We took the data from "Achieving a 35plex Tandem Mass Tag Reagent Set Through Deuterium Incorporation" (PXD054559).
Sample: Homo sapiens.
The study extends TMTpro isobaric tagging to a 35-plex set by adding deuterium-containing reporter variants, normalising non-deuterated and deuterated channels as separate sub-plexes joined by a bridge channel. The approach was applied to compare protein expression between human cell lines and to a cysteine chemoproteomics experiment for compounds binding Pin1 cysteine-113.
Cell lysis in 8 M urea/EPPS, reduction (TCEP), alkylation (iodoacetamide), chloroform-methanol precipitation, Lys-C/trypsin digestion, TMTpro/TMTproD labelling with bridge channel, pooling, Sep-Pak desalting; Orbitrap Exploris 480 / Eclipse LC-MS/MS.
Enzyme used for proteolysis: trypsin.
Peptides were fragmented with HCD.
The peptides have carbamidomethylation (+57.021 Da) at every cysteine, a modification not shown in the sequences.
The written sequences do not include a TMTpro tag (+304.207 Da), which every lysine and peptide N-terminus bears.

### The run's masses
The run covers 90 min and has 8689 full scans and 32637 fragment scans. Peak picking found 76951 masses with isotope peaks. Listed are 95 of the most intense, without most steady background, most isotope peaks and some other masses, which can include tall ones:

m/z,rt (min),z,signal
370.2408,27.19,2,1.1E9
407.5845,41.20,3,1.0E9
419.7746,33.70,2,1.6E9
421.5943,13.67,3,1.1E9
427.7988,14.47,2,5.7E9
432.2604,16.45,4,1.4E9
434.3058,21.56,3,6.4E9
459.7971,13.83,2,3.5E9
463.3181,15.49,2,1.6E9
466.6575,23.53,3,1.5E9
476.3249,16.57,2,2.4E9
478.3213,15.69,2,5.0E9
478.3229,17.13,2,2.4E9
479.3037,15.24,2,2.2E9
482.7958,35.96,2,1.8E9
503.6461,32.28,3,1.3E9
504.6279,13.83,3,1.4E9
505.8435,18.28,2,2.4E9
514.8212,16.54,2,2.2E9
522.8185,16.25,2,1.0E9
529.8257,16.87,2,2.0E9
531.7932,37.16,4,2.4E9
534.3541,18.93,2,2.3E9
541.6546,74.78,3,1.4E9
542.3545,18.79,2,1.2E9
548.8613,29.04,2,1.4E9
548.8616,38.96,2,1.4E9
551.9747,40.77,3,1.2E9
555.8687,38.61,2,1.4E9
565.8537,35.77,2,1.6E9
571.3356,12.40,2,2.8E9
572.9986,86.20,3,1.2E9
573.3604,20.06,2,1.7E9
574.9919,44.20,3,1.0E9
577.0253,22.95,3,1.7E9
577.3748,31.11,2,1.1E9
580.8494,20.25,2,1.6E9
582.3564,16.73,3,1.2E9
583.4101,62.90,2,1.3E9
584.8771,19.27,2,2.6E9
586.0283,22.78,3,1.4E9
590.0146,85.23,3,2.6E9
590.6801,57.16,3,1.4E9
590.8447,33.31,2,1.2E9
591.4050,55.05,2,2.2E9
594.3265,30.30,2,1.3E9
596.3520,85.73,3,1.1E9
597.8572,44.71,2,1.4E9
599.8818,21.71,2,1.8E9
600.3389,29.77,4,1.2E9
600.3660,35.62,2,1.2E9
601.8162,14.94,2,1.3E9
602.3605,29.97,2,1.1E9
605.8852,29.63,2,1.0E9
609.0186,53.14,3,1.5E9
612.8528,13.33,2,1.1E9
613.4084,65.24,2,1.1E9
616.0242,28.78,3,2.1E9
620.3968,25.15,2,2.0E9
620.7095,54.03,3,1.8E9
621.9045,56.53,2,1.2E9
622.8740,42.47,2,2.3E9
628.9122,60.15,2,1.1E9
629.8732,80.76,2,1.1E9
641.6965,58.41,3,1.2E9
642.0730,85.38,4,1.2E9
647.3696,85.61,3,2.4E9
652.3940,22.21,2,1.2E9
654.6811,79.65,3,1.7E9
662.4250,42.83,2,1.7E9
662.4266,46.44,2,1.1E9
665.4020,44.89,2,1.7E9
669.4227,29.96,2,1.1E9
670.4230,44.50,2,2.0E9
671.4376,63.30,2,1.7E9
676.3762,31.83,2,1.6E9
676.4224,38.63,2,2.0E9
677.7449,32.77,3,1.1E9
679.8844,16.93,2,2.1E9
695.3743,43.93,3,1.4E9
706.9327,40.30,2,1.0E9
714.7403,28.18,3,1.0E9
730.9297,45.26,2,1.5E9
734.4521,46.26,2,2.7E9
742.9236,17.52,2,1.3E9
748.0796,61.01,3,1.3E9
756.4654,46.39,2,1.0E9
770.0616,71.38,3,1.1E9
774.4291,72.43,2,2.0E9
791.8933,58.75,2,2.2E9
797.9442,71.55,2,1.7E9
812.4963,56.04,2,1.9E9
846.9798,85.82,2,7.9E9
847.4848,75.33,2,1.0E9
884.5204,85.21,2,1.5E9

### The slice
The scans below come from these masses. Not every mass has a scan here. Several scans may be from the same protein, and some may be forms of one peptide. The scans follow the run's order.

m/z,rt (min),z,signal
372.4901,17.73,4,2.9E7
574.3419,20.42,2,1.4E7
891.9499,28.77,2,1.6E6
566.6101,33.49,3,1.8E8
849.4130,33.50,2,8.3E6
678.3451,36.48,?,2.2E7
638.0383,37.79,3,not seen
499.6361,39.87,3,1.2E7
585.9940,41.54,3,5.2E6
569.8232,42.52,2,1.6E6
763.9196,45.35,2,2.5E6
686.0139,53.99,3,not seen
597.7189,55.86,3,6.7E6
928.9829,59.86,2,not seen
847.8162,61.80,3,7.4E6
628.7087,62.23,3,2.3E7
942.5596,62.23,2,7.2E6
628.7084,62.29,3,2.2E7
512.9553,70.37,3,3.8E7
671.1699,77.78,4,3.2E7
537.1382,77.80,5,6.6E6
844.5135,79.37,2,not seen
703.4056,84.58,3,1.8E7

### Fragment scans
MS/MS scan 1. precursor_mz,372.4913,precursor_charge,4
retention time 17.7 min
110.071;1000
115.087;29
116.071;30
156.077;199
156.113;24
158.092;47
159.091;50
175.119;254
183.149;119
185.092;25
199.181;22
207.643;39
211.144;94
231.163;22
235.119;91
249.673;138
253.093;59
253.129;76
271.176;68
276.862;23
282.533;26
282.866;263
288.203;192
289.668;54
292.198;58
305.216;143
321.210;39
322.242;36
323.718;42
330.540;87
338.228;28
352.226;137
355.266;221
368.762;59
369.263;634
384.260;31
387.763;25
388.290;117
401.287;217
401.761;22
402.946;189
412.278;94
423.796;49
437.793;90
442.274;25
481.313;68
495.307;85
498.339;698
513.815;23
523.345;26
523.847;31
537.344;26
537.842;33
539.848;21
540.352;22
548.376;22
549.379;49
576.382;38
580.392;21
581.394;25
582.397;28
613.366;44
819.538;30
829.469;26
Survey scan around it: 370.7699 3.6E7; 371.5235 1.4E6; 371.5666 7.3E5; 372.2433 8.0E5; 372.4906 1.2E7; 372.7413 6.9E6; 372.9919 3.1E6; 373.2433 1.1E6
Putative peptide: KHDPLLR - firm
From: Inositol polyphosphate 5-phosphatase K (INPP5K, Q9BT40)
Annotation: H immonium 110.07, y1-NH3 158.09, y1 175.12, int PL-CO 183.15, int PL 211.14, y4++ 249.67, int HD 253.09, y2-NH3 271.18, y2 288.20, b2+++ 292.20, tag ion 305.22, b3+++ 330.54, b1++ 369.26, y3-NH3 384.26, y3 401.29, b2++ 437.79, y4-NH3 481.31, b3++ 495.31, y4 498.34, y5 613.37

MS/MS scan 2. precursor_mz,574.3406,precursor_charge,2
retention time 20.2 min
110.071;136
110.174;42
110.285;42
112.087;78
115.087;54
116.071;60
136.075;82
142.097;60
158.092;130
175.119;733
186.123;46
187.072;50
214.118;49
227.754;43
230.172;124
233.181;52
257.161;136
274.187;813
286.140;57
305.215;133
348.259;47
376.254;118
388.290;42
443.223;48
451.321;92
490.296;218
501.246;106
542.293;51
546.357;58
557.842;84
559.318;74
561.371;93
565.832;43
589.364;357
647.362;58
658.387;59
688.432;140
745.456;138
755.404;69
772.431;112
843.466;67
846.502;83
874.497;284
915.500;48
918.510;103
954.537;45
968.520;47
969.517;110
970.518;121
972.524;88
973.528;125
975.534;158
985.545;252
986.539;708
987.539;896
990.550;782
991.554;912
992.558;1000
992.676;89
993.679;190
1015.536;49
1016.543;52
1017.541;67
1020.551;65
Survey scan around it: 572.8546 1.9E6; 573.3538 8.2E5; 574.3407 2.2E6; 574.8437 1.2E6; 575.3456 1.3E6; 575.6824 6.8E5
Putative peptide: ANVVGEVR - firm
From: Protein transport protein Sec16A (SEC16A, O15027)
Annotation: R-NH3 immonium 112.09, y1-NH3 158.09, y1 175.12, y2-NH3 257.16, y2 274.19, int VGE 286.14, tag ion 305.22, a1 348.26, b1 376.25, y4-NH3 443.22, b2 490.30, y5-NH3 542.29, y5 559.32, a3 561.37, p-NH3++ 565.83, b3 589.36, y6 658.39, b4 688.43, b5 745.46, y7-NH3 755.40, y7 772.43, a6 846.50, b6 874.50

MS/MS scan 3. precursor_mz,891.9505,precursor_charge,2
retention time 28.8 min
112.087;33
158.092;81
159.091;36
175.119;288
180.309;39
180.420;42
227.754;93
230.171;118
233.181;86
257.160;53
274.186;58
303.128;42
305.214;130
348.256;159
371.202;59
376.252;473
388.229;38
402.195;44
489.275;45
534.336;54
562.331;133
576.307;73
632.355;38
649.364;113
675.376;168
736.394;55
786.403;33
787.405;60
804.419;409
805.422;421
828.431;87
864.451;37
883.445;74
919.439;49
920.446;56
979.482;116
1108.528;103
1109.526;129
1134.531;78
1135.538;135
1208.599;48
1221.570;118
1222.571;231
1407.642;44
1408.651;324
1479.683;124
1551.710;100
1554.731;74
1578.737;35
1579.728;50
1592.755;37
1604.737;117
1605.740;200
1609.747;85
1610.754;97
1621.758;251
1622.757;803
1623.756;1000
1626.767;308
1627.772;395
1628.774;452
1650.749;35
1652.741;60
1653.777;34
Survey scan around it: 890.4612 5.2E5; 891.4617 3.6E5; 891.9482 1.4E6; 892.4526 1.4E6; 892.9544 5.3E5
Putative peptide: AWSSQDEVSTNVR - firm
From: Pleckstrin homology domain-containing family G member 3 (PLEKHG3, A1L390)
Annotation: R-NH3 immonium 112.09, y1-NH3 158.09, W immonium 159.09, y1 175.12, y2-NH3 257.16, y2 274.19, int SSQ 303.13, tag ion 305.21, a1 348.26, y3-NH3 371.20, b1 376.25, y3 388.23, int VSTN 402.20, y4 489.28, a2 534.34, b2 562.33, y5 576.31, b3 649.36, y6 675.38, b4 736.39, y7-H2O 786.40, y7-NH3 787.41, y7 804.42, y7 M+1 805.42, b5 864.45, p-NH3++ 883.45, y8 919.44, y8 M+1 920.45, b6 979.48, b7 1108.53, b7 M+1 1109.53, y10 1134.53, y11 1221.57, y12 1407.64

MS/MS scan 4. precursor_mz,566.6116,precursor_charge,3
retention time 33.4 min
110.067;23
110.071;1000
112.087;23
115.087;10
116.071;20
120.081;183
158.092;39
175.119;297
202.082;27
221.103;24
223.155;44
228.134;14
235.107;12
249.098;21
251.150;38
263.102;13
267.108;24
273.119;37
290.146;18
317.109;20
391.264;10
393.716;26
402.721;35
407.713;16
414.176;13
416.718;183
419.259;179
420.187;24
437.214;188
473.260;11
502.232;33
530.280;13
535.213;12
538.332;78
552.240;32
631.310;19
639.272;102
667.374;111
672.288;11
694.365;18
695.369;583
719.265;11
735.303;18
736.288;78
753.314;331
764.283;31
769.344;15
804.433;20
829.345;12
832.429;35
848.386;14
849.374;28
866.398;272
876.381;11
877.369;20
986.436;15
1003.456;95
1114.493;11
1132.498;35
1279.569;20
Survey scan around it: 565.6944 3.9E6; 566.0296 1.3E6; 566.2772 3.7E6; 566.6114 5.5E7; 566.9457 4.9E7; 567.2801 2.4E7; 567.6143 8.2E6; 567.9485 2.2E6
Putative peptide: NFEHLNSDFDR - firm
From: NADP-dependent malic enzyme (ME1, P48163)
Annotation: H immonium 110.07, R-NH3 immonium 112.09, F immonium 120.08, y1-NH3 158.09, y1 175.12, int NS 202.08, int HL-CO 223.16, int LN 228.13, int DF-CO 235.11, int EH-H2O 249.10, int HL 251.15, int DF 263.10, int EH 267.11, y2-NH3 273.12, y2 290.15, int NSD 317.11, a1 391.26, b4-H2O++ 407.71, int FEH 414.18, b4++ 416.72, b1 419.26, y3-NH3 420.19, y3 437.21, b5++ 473.26, y8++ 502.23, b6++ 530.28, y4-NH3 535.21, a2 538.33, y4 552.24, b8++ 631.31, y5 639.27, a3 667.37, b3 695.37, y6-H2O 735.30, y6-NH3 736.29, y6 753.31, a4 804.43, b4 832.43, y7-H2O 848.39, y7-NH3 849.37, y7 866.40, y8-NH3 986.44, y8 1003.46, y9-H2O 1114.49, y9 1132.50, y10 1279.57

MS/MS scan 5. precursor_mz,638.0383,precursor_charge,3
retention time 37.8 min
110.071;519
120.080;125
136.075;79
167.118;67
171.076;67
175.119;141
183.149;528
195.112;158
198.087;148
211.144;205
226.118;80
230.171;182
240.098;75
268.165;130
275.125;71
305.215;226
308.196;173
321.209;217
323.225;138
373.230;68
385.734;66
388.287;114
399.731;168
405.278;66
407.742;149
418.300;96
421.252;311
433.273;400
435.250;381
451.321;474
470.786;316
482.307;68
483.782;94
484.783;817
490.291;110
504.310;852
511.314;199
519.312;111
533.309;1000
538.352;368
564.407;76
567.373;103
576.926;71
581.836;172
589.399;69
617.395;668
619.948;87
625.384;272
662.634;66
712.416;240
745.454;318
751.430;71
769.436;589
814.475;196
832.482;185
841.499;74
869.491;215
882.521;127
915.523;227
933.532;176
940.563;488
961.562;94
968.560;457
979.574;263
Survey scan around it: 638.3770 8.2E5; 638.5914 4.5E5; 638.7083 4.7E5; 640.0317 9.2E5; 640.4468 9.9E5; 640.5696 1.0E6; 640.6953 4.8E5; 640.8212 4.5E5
Putative peptide: QALQSTPLGSSSK - firm
From: Protein transport protein Sec16A (SEC16A, O15027)
Annotation: int PLG 268.17, tag ion 305.22, a1 405.28, b1 433.27, y1 451.32, y7++ 490.29, b2 504.31, y2 538.35, a3 589.40, b3 617.40, y3 625.38, y4 712.42, b4 745.45, y5-H2O 751.43, y5 769.44, b5-H2O 814.48, b5 832.48, y6 882.52, b6-H2O 915.52, b6 933.53, y7-H2O 961.56, y7 979.57

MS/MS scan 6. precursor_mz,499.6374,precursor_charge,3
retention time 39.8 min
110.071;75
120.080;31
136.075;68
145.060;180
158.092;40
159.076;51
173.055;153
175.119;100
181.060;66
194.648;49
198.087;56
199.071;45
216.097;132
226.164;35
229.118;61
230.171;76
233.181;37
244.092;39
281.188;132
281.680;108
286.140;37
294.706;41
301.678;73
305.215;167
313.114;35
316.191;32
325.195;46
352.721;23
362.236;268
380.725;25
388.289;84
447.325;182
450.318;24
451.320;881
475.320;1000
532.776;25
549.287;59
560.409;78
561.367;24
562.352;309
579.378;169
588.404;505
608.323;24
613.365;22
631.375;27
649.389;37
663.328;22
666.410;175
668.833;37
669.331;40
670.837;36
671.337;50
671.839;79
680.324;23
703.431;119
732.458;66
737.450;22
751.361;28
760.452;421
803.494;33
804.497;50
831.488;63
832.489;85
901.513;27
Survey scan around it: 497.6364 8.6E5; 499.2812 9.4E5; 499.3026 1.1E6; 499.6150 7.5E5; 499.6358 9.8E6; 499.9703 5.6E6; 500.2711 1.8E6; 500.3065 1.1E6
Putative peptide: LREQSQK - speculative
From: Protein WWC2 (WWC2, Q6AWC2), if the peptide is right
Annotation: y1++ 226.16, y2-NH3++ 281.68, tag ion 305.22, y3-NH3++ 325.20, y1 451.32, y2-H2O 561.37, y2-NH3 562.35, y2 579.38, y3-NH3 649.39, y3 666.41, b3 703.43, b4 831.49, b5-NH3 901.51

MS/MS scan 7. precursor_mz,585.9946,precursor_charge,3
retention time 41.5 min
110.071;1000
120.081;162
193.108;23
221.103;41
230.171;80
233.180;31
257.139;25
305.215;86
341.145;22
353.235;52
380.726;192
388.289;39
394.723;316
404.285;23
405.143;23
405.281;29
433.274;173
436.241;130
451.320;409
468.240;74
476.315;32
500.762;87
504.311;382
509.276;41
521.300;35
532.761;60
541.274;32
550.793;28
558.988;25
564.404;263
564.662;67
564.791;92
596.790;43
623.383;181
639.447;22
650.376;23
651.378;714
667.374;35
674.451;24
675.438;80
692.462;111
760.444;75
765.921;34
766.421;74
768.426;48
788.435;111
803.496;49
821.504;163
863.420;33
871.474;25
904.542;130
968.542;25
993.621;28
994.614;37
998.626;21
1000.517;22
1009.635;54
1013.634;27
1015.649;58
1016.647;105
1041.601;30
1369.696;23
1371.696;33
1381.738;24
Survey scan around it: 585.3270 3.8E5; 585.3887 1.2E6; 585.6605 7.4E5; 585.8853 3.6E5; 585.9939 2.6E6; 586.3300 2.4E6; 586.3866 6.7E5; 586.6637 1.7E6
Putative peptide: QAFHM[Oxidation]EQLK - firm
From: SWI/SNF complex subunit SMARCC2 (SMARCC2, Q8TAQ2)
Annotation: H immonium 110.07, F immonium 120.08, tag ion 305.22, b4++ 394.72, int M[Oxidation]EQ 405.14, a1 405.28, b1 433.27, y1 451.32, b5++ 468.24, a2 476.32, b2 504.31, b6++ 532.76, y2 564.40, p-CH4SO+++ 564.66, b7++ 596.79, a3 623.38, b3 651.38, y3-H2O 674.45, y3-NH3 675.44, y3 692.46, a4 760.44, b4 788.44, y4-H2O 803.50, y4 821.50, b5-CH4SO 871.47, y5-CH4SO 904.54, y5 968.54, b6-CH4SO 1000.52, y6-CH4SO 1041.60

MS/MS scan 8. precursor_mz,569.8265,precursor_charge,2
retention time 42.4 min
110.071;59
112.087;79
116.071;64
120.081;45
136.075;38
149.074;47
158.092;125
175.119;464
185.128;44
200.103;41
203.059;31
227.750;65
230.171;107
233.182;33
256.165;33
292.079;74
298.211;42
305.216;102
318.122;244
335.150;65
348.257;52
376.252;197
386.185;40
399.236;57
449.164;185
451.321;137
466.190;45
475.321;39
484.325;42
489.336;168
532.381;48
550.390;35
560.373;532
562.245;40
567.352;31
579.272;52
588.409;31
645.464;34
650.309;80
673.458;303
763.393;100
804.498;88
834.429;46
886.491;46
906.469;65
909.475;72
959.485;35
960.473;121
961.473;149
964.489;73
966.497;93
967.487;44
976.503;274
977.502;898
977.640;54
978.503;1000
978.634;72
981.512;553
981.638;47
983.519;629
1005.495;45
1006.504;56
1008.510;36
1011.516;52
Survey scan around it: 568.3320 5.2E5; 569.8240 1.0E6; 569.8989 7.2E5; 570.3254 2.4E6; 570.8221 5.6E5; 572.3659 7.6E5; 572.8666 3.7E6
Putative peptide: ALAIMCR - firm
From: Poly(U)-binding-splicing factor PUF60 (PUF60, Q9UHX1)
Annotation: R-NH3 immonium 112.09, y1-NH3 158.09, y1 175.12, int LAI 298.21, tag ion 305.22, y2-NH3 318.12, y2 335.15, a1 348.26, b1 376.25, y3-NH3 449.16, y3 466.19, b2 489.34, a3 532.38, b3 560.37, y4-NH3 562.25, y4 579.27, a4 645.46, y5 650.31, b4 673.46, y6 763.39, b5 804.50

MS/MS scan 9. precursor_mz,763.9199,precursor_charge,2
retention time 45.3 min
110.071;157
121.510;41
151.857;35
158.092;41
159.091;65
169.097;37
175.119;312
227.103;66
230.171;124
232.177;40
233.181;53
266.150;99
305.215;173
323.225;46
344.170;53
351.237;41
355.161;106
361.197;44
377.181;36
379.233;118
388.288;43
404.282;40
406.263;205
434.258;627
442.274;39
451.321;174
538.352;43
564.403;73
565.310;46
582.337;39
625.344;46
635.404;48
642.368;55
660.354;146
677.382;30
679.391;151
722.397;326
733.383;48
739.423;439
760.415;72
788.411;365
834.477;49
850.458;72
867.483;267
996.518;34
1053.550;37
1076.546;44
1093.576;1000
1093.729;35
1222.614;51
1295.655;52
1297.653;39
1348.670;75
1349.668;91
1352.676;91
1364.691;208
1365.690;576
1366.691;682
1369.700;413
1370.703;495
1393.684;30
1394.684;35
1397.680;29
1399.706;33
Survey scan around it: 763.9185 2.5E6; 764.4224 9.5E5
Putative peptide: EPEQPPALWR - firm
From: Lysophosphatidylcholine acyltransferase 1 (LPCAT1, Q8NF37)
Annotation: y1-NH3 158.09, W immonium 159.09, int PA 169.10, y1 175.12, int PE 227.10, int PPA 266.15, tag ion 305.22, y2-NH3 344.17, int PEQ 355.16, y2 361.20, int PPAL 379.23, a1 406.26, b1 434.26, int PPALW 565.31, y5-NH3 625.34, y5 642.37, b3 660.35, y6-NH3 722.40, y6 739.42, a4 760.42, b4 788.41, y7-NH3 850.46, y7 867.48, y8 996.52, b7 1053.55, y9-NH3 1076.55, y9 1093.58

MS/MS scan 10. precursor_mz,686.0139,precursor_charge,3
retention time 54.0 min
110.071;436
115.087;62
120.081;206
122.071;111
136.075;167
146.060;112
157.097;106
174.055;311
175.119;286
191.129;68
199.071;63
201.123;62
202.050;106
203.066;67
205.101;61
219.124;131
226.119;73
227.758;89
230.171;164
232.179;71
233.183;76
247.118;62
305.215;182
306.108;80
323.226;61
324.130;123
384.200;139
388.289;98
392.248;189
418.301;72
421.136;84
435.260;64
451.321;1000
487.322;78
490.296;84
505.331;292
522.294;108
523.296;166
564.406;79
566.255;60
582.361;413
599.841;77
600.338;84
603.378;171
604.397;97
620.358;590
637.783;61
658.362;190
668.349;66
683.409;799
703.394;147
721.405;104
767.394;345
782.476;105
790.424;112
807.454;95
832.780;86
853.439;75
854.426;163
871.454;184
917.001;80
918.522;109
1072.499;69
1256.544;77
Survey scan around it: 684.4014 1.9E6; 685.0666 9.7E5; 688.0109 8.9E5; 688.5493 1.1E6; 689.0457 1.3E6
Putative peptide: SIDM[Oxidation]SW[Dioxidation]DSVTMK - good
From: Poly(U)-binding-splicing factor PUF60 (PUF60, Q9UHX1)
Annotation: int VT 201.12, int DS 203.07, tag ion 305.22, int SW[Dioxidation] 306.11, b1 392.25, int SW[Dioxidation]D 421.14, y5++ 435.26, y1 451.32, b2-H2O 487.32, b2 505.33, y2 582.36, b3 620.36, y3 683.41, b4-CH4SO 703.39, b4 767.39, y4 782.48, b5-CH4SO 790.42, b5 854.43, b6 1072.50, b8-H2O 1256.54

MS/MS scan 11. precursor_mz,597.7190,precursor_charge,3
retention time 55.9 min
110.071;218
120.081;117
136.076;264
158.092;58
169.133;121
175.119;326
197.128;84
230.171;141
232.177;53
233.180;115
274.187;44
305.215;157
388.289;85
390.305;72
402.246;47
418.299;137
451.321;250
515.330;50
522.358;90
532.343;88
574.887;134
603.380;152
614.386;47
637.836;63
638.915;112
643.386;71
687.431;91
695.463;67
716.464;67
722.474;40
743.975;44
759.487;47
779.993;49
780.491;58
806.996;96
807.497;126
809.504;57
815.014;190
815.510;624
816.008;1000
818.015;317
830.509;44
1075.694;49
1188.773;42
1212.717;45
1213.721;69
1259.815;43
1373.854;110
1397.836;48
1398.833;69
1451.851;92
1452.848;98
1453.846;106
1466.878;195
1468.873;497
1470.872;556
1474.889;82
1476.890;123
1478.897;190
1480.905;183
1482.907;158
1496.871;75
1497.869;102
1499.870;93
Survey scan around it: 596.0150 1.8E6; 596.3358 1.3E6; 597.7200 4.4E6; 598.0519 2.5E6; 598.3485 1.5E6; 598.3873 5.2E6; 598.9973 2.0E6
Putative peptide: INALKQLQVR - firm
From: Nucleosome assembly protein 1-like 4 (NAP1L4, Q99733)
Annotation: y1-NH3 158.09, y1 175.12, y2 274.19, tag ion 305.22, a1 390.31, y3 402.25, b1 418.30, y4 515.33, b2 532.34, b5++ 574.89, b3 603.38, b6++ 638.92, y5 643.39, y9++ 687.43, b7++ 695.46, b4 716.46, b8++ 759.49, y6 1075.69, y7 1188.77, y8 1259.82, y9 1373.85

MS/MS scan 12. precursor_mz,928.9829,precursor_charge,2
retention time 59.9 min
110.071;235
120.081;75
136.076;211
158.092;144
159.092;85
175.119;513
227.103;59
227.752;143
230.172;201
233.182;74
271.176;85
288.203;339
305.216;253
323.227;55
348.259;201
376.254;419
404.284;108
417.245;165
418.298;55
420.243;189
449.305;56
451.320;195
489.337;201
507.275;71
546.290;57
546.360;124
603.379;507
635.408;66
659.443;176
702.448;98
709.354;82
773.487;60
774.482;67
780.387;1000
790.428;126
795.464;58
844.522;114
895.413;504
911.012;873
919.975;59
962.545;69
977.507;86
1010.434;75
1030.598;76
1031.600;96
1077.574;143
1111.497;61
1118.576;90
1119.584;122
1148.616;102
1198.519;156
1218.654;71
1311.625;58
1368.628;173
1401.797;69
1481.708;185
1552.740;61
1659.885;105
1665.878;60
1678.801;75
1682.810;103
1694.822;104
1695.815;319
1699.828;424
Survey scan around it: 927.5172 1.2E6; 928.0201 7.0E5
Putative peptide: ALGLSTDDAYEELR - firm
From: Protein TASOR (TASOR, Q9UK61)
Annotation: Y immonium 136.08, y1-NH3 158.09, y1 175.12, y2-NH3 271.18, y2 288.20, tag ion 305.22, a1 348.26, b1 376.25, y3 417.25, b2 489.34, y4 546.29, b3 546.36, b4 659.44, y5 709.35, y6 780.39, y7 895.41, p-H2O++ 919.98, b7 962.55, y8 1010.43, b8 1077.57, y9 1111.50, b9 1148.62, y10 1198.52, y11 1311.63, y12 1368.63, y13 1481.71

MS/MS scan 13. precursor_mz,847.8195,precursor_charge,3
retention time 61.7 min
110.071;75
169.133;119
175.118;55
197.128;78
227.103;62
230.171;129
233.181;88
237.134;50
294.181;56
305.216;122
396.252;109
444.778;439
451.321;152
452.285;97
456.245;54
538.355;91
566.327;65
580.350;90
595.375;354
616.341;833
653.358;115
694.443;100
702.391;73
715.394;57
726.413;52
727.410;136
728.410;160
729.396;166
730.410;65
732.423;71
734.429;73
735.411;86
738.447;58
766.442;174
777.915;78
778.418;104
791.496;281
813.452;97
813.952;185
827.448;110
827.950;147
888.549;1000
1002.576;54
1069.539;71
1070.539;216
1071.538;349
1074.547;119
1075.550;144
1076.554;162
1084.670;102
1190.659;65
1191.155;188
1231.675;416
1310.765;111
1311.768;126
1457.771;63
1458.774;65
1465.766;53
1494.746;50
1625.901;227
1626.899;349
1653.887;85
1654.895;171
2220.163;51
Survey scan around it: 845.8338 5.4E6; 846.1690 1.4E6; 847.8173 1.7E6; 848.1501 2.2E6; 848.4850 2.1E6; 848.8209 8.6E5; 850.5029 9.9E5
Putative peptide: FNSLPRPDPEPVPPVGSK - firm
From: Pleckstrin homology domain-containing family G member 3 (PLEKHG3, A1L390)
Annotation: int PV-CO 169.13, int PV 197.13, int PE 227.10, int PVP 294.18, tag ion 305.22, y5++ 396.25, y6++ 444.78, y1 451.32, b1 452.29, y2 538.36, b2 566.33, y3 595.38, b8++ 616.34, b3 653.36, y4 694.44, b10++ 729.40, a4 738.45, b4 766.44, b11++ 777.92, b11++ M+1 778.42, y5 791.50, b12++ 827.45, b12++ M+1 827.95, y6 888.55, b6-NH3 1002.58, y8 1084.67, b8 1231.68, y10 1310.77, y10 M+1 1311.77, b10 1457.77, b10 M+1 1458.77, a12 1625.90, a12 M+1 1626.90, b12 1653.89

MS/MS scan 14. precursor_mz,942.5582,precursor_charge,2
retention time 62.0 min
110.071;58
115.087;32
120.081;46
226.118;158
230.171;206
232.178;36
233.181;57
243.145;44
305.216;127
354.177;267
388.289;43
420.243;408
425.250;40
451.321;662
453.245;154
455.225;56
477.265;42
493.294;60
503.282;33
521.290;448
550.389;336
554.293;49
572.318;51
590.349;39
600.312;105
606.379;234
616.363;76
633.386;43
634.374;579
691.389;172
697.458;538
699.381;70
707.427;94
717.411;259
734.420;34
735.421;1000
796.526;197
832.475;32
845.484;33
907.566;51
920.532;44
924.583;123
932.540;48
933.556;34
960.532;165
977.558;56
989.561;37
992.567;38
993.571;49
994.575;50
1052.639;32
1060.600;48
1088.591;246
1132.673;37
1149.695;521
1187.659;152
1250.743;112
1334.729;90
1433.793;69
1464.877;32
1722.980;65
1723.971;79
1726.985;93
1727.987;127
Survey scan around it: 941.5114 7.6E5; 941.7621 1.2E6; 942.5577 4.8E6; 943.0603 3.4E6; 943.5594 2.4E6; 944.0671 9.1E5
Putative peptide: DTITPQQVFVK - firm
From: Protein PALS2 (PALS2, Q9NZW5)
Annotation: F immonium 120.08, int PQ 226.12, tag ion 305.22, int PQQ 354.18, b1 420.24, y1 451.32, int PQQV 453.25, int TPQQ 455.23, a2 493.29, b2-H2O 503.28, b2 521.29, y2 550.39, int PQQVF 600.31, a3 606.38, b3-H2O 616.36, b3 634.37, y3 697.46, int PQQVFV 699.38, a4 707.43, b4-H2O 717.41, b4 735.42, y4 796.53, b5 832.48, y5-NH3 907.57, y5 924.58, a6 932.54, p-H2O++ 933.56, b6 960.53, y6 1052.64, a7 1060.60, b7 1088.59, y7-NH3 1132.67, y7 1149.70, b8 1187.66, y8 1250.74, b9 1334.73, b10 1433.79, y10 1464.88

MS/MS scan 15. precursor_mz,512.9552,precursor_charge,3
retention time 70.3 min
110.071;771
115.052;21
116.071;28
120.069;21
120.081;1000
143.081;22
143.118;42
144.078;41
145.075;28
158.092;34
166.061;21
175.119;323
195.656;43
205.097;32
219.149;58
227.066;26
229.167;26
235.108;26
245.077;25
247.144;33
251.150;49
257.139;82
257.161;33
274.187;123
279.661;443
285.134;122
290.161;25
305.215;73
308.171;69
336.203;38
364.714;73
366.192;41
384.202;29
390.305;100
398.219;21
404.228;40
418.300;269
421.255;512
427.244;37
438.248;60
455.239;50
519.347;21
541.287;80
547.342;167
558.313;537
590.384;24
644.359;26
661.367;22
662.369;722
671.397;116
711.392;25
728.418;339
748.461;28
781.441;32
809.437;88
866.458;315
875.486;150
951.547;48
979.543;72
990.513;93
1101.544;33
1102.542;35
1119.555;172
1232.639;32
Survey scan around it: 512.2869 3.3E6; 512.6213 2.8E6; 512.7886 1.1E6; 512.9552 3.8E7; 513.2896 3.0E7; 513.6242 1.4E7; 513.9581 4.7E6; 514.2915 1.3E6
Putative peptide: IEDFGLHFVR - firm
From: Inositol polyphosphate 5-phosphatase K (INPP5K, Q9BT40)
Annotation: H immonium 110.07, F immonium 120.08, y1-NH3 158.09, y1 175.12, int FG 205.10, int FV-CO 219.15, int ED-H2O 227.07, int ED 245.08, int FV 247.14, int LH 251.15, int HF-CO 257.14, y2-NH3 257.16, y2 274.19, y4++ 279.66, int HF 285.13, tag ion 305.22, int GLH 308.17, y5++ 336.20, y6++ 364.71, int HFV 384.20, a1 390.31, int LHF 398.22, y3-NH3 404.23, b1 418.30, y3 421.26, y7++ 438.25, int FGLH 455.24, a2 519.35, y4-NH3 541.29, b2 547.34, y4 558.31, b3-H2O 644.36, b3 662.37, y5 671.40, y6-NH3 711.39, y6 728.42, a4 781.44, b4 809.44, b5 866.46, y7 875.49, a6 951.55, b6 979.54, y8 990.51, y9-H2O 1101.54, y9-H2O M+1 1102.54, y9 1119.56

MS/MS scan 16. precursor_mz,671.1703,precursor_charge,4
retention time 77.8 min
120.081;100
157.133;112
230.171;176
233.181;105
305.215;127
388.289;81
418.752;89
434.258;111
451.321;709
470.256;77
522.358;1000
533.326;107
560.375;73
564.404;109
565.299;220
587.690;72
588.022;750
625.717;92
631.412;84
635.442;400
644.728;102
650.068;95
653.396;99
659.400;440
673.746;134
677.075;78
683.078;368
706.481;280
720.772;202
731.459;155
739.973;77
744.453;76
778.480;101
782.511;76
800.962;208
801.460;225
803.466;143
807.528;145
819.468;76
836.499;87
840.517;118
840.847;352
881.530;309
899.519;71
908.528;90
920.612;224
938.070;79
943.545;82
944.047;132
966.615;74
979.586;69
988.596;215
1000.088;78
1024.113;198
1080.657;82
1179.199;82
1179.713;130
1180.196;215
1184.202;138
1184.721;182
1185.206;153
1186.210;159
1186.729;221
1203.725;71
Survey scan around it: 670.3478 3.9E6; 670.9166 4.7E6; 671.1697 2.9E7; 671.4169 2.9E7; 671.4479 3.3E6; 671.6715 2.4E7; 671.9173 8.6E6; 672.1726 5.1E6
Putative peptide: EVFRPLKPADLTALAK - firm
From: Mitogen-activated protein kinase kinase kinase kinase 4 (MAP4K4, O95819)
Annotation: F immonium 120.08, tag ion 305.22, b4++ 418.75, b1 434.26, y1 451.32, y2 522.36, b2 533.33, b10+++ 588.02, b11+++ 625.72, y3 635.44, b12+++ 659.40, b13+++ 683.08, y4 706.48, b14+++ 720.77, b7-NH3++ 731.46, b7++ 739.97, b15+++ 744.45, y5 807.53, b4-NH3 819.47, b4 836.50, b10++ 881.53, y6 920.61, b11++ 938.07, b12-H2O++ 979.59, b12++ 988.60, b13++ 1024.11, b14++ 1080.66, y9 1203.73

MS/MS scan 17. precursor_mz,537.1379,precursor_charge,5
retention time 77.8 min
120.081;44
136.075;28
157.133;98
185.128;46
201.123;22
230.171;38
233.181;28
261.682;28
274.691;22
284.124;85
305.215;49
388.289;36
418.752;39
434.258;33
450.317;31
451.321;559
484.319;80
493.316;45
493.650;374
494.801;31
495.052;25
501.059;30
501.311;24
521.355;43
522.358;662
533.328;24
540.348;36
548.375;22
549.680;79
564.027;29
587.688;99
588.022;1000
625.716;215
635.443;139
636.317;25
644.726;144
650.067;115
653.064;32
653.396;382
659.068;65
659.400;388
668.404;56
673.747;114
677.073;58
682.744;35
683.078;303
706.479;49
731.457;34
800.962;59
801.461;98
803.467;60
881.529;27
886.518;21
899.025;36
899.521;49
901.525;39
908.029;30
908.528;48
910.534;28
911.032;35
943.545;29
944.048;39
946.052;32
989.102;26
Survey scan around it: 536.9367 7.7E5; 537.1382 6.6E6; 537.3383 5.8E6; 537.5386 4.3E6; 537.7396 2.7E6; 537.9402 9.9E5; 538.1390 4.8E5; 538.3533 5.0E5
Same neutral mass as scan 16, at another charge and at about the same time. The peaks in common include that scan's b10+++, b11+++, b12+++, b13+++, y1, y2, y3 and y4.
Putative peptide: EVFRPLKPADLTALAK - firm
From: Mitogen-activated protein kinase kinase kinase kinase 4 (MAP4K4, O95819)
Annotation: F immonium 120.08, int AL-CO 157.13, int AL 185.13, y2++ 261.68, int PAD 284.12, tag ion 305.22, b4++ 418.75, b1 434.26, y1 451.32, b7+++ 493.65, y2 522.36, b2 533.33, b9+++ 549.68, b10+++ 588.02, b11+++ 625.72, y3 635.44, b12+++ 659.40, b13+++ 683.08, y4 706.48, b7-NH3++ 731.46, b10++ 881.53

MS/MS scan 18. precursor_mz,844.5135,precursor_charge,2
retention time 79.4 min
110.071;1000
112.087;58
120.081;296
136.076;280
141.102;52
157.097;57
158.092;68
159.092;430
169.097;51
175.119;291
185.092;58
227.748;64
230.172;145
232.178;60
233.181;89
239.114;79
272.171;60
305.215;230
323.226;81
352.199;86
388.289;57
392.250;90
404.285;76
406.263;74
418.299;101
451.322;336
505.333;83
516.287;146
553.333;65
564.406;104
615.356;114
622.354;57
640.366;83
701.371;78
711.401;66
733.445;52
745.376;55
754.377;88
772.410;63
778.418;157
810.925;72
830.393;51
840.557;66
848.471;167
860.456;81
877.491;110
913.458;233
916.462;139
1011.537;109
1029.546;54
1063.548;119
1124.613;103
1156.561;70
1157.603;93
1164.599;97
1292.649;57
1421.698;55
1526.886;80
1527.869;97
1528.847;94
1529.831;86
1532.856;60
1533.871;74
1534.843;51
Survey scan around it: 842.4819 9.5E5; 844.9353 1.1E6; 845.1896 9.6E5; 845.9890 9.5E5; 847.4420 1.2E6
Putative peptide: SIVEDYLLK - firm
From: Pleckstrin homology domain-containing family G member 3 (PLEKHG3, A1L390)
Annotation: Y immonium 136.08, tag ion 305.22, b1 392.25, y1 451.32, b2 505.33, y2 564.41, b4 733.45, y4 840.56, b5 848.47, b6 1011.54, b7 1124.61

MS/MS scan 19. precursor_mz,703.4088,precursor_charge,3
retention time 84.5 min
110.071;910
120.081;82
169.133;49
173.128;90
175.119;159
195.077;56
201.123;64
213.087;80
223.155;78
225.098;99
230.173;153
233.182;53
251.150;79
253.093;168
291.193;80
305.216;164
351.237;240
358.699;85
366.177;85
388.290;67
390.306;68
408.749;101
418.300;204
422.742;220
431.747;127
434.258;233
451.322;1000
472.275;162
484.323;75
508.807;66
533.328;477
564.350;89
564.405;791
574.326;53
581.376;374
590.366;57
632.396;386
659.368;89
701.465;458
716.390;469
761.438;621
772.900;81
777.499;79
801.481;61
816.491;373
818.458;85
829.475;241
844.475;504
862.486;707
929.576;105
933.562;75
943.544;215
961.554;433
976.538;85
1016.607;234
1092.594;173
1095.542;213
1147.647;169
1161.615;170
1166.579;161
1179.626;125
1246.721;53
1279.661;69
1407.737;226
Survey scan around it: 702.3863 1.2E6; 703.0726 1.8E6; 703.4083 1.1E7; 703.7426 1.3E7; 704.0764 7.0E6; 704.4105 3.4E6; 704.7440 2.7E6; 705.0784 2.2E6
Putative peptide: LDVETVMSIDHLK - good
From: Protein TASOR (TASOR, Q9UK61)
Annotation: H immonium 110.07, int TV-CO 173.13, int TV 201.12, int HL-CO 223.16, int DH-CO 225.10, int HL 251.15, int DH 253.09, tag ion 305.22, y3++ 351.24, int IDH 366.18, a1 390.31, y4++ 408.75, b1 418.30, y1 451.32, y6++ 508.81, b2 533.33, y2 564.41, y7++ 574.33, b3 632.40, y3 701.47, b4 761.44, b11++ 772.90, y4 816.49, b5-H2O 844.48, b5 862.49, y5 929.58, a6 933.56, b6-H2O 943.54, b6 961.55, y6 1016.61, b7 1092.59, y7 1147.65, b8-H2O 1161.62, b8 1179.63, y8 1246.72, b10 1407.74

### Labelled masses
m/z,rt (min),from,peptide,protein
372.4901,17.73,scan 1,KHDPLLR,INPP5K
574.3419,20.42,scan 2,ANVVGEVR,SEC16A
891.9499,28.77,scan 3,AWSSQDEVSTNVR,PLEKHG3
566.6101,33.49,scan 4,NFEHLNSDFDR,ME1
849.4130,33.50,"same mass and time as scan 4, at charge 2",NFEHLNSDFDR,ME1
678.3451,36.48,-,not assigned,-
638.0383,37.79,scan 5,QALQSTPLGSSSK,SEC16A
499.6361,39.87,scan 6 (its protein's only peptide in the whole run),LREQSQK (only a guess),"WWC2, if the peptide is right (rests on one peptide)"
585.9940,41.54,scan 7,QAFHM[Oxidation]EQLK,SMARCC2
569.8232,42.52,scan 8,ALAIMCR,PUF60
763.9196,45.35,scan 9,EPEQPPALWR,LPCAT1
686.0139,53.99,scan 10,SIDM[Oxidation]SW[Dioxidation]DSVTMK,PUF60
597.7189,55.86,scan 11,INALKQLQVR,NAP1L4
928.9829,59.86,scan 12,ALGLSTDDAYEELR,TASOR
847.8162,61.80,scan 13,FNSLPRPDPEPVPPVGSK,PLEKHG3
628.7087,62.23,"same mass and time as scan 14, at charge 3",DTITPQQVFVK,PALS2
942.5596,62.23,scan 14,DTITPQQVFVK,PALS2
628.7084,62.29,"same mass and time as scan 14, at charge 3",DTITPQQVFVK,PALS2
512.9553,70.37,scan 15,IEDFGLHFVR,INPP5K
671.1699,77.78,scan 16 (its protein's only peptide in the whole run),EVFRPLKPADLTALAK,MAP4K4 (rests on one peptide)
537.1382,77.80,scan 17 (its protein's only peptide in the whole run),EVFRPLKPADLTALAK,MAP4K4 (rests on one peptide)
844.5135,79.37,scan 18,SIVEDYLLK,PLEKHG3
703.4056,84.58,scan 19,LDVETVMSIDHLK,TASOR

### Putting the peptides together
- Scans 1 and 15: 2 peptides of Inositol polyphosphate 5-phosphatase K (INPP5K, Q9BT40). These scans cover residues 197-206 and 228-234 of its 448 residues.
- Scans 2 and 5: 2 peptides of Protein transport protein Sec16A (SEC16A, O15027). These scans cover residues 60-72 and 629-636 of its 2357 residues.
- Scans 3, 13 and 18: 3 peptides of Pleckstrin homology domain-containing family G member 3 (PLEKHG3, A1L390). These scans cover residues 114-122, 430-442 and 757-774 of its 1219 residues.
- Scans 8 and 10: 2 peptides of Poly(U)-binding-splicing factor PUF60 (PUF60, Q9UHX1). These scans cover residues 124-130 and 157-168 of its 559 residues.
- Scans 12 and 19: 2 peptides of Protein TASOR (TASOR, Q9UK61). These scans cover residues 391-403 and 796-809 of its 1670 residues.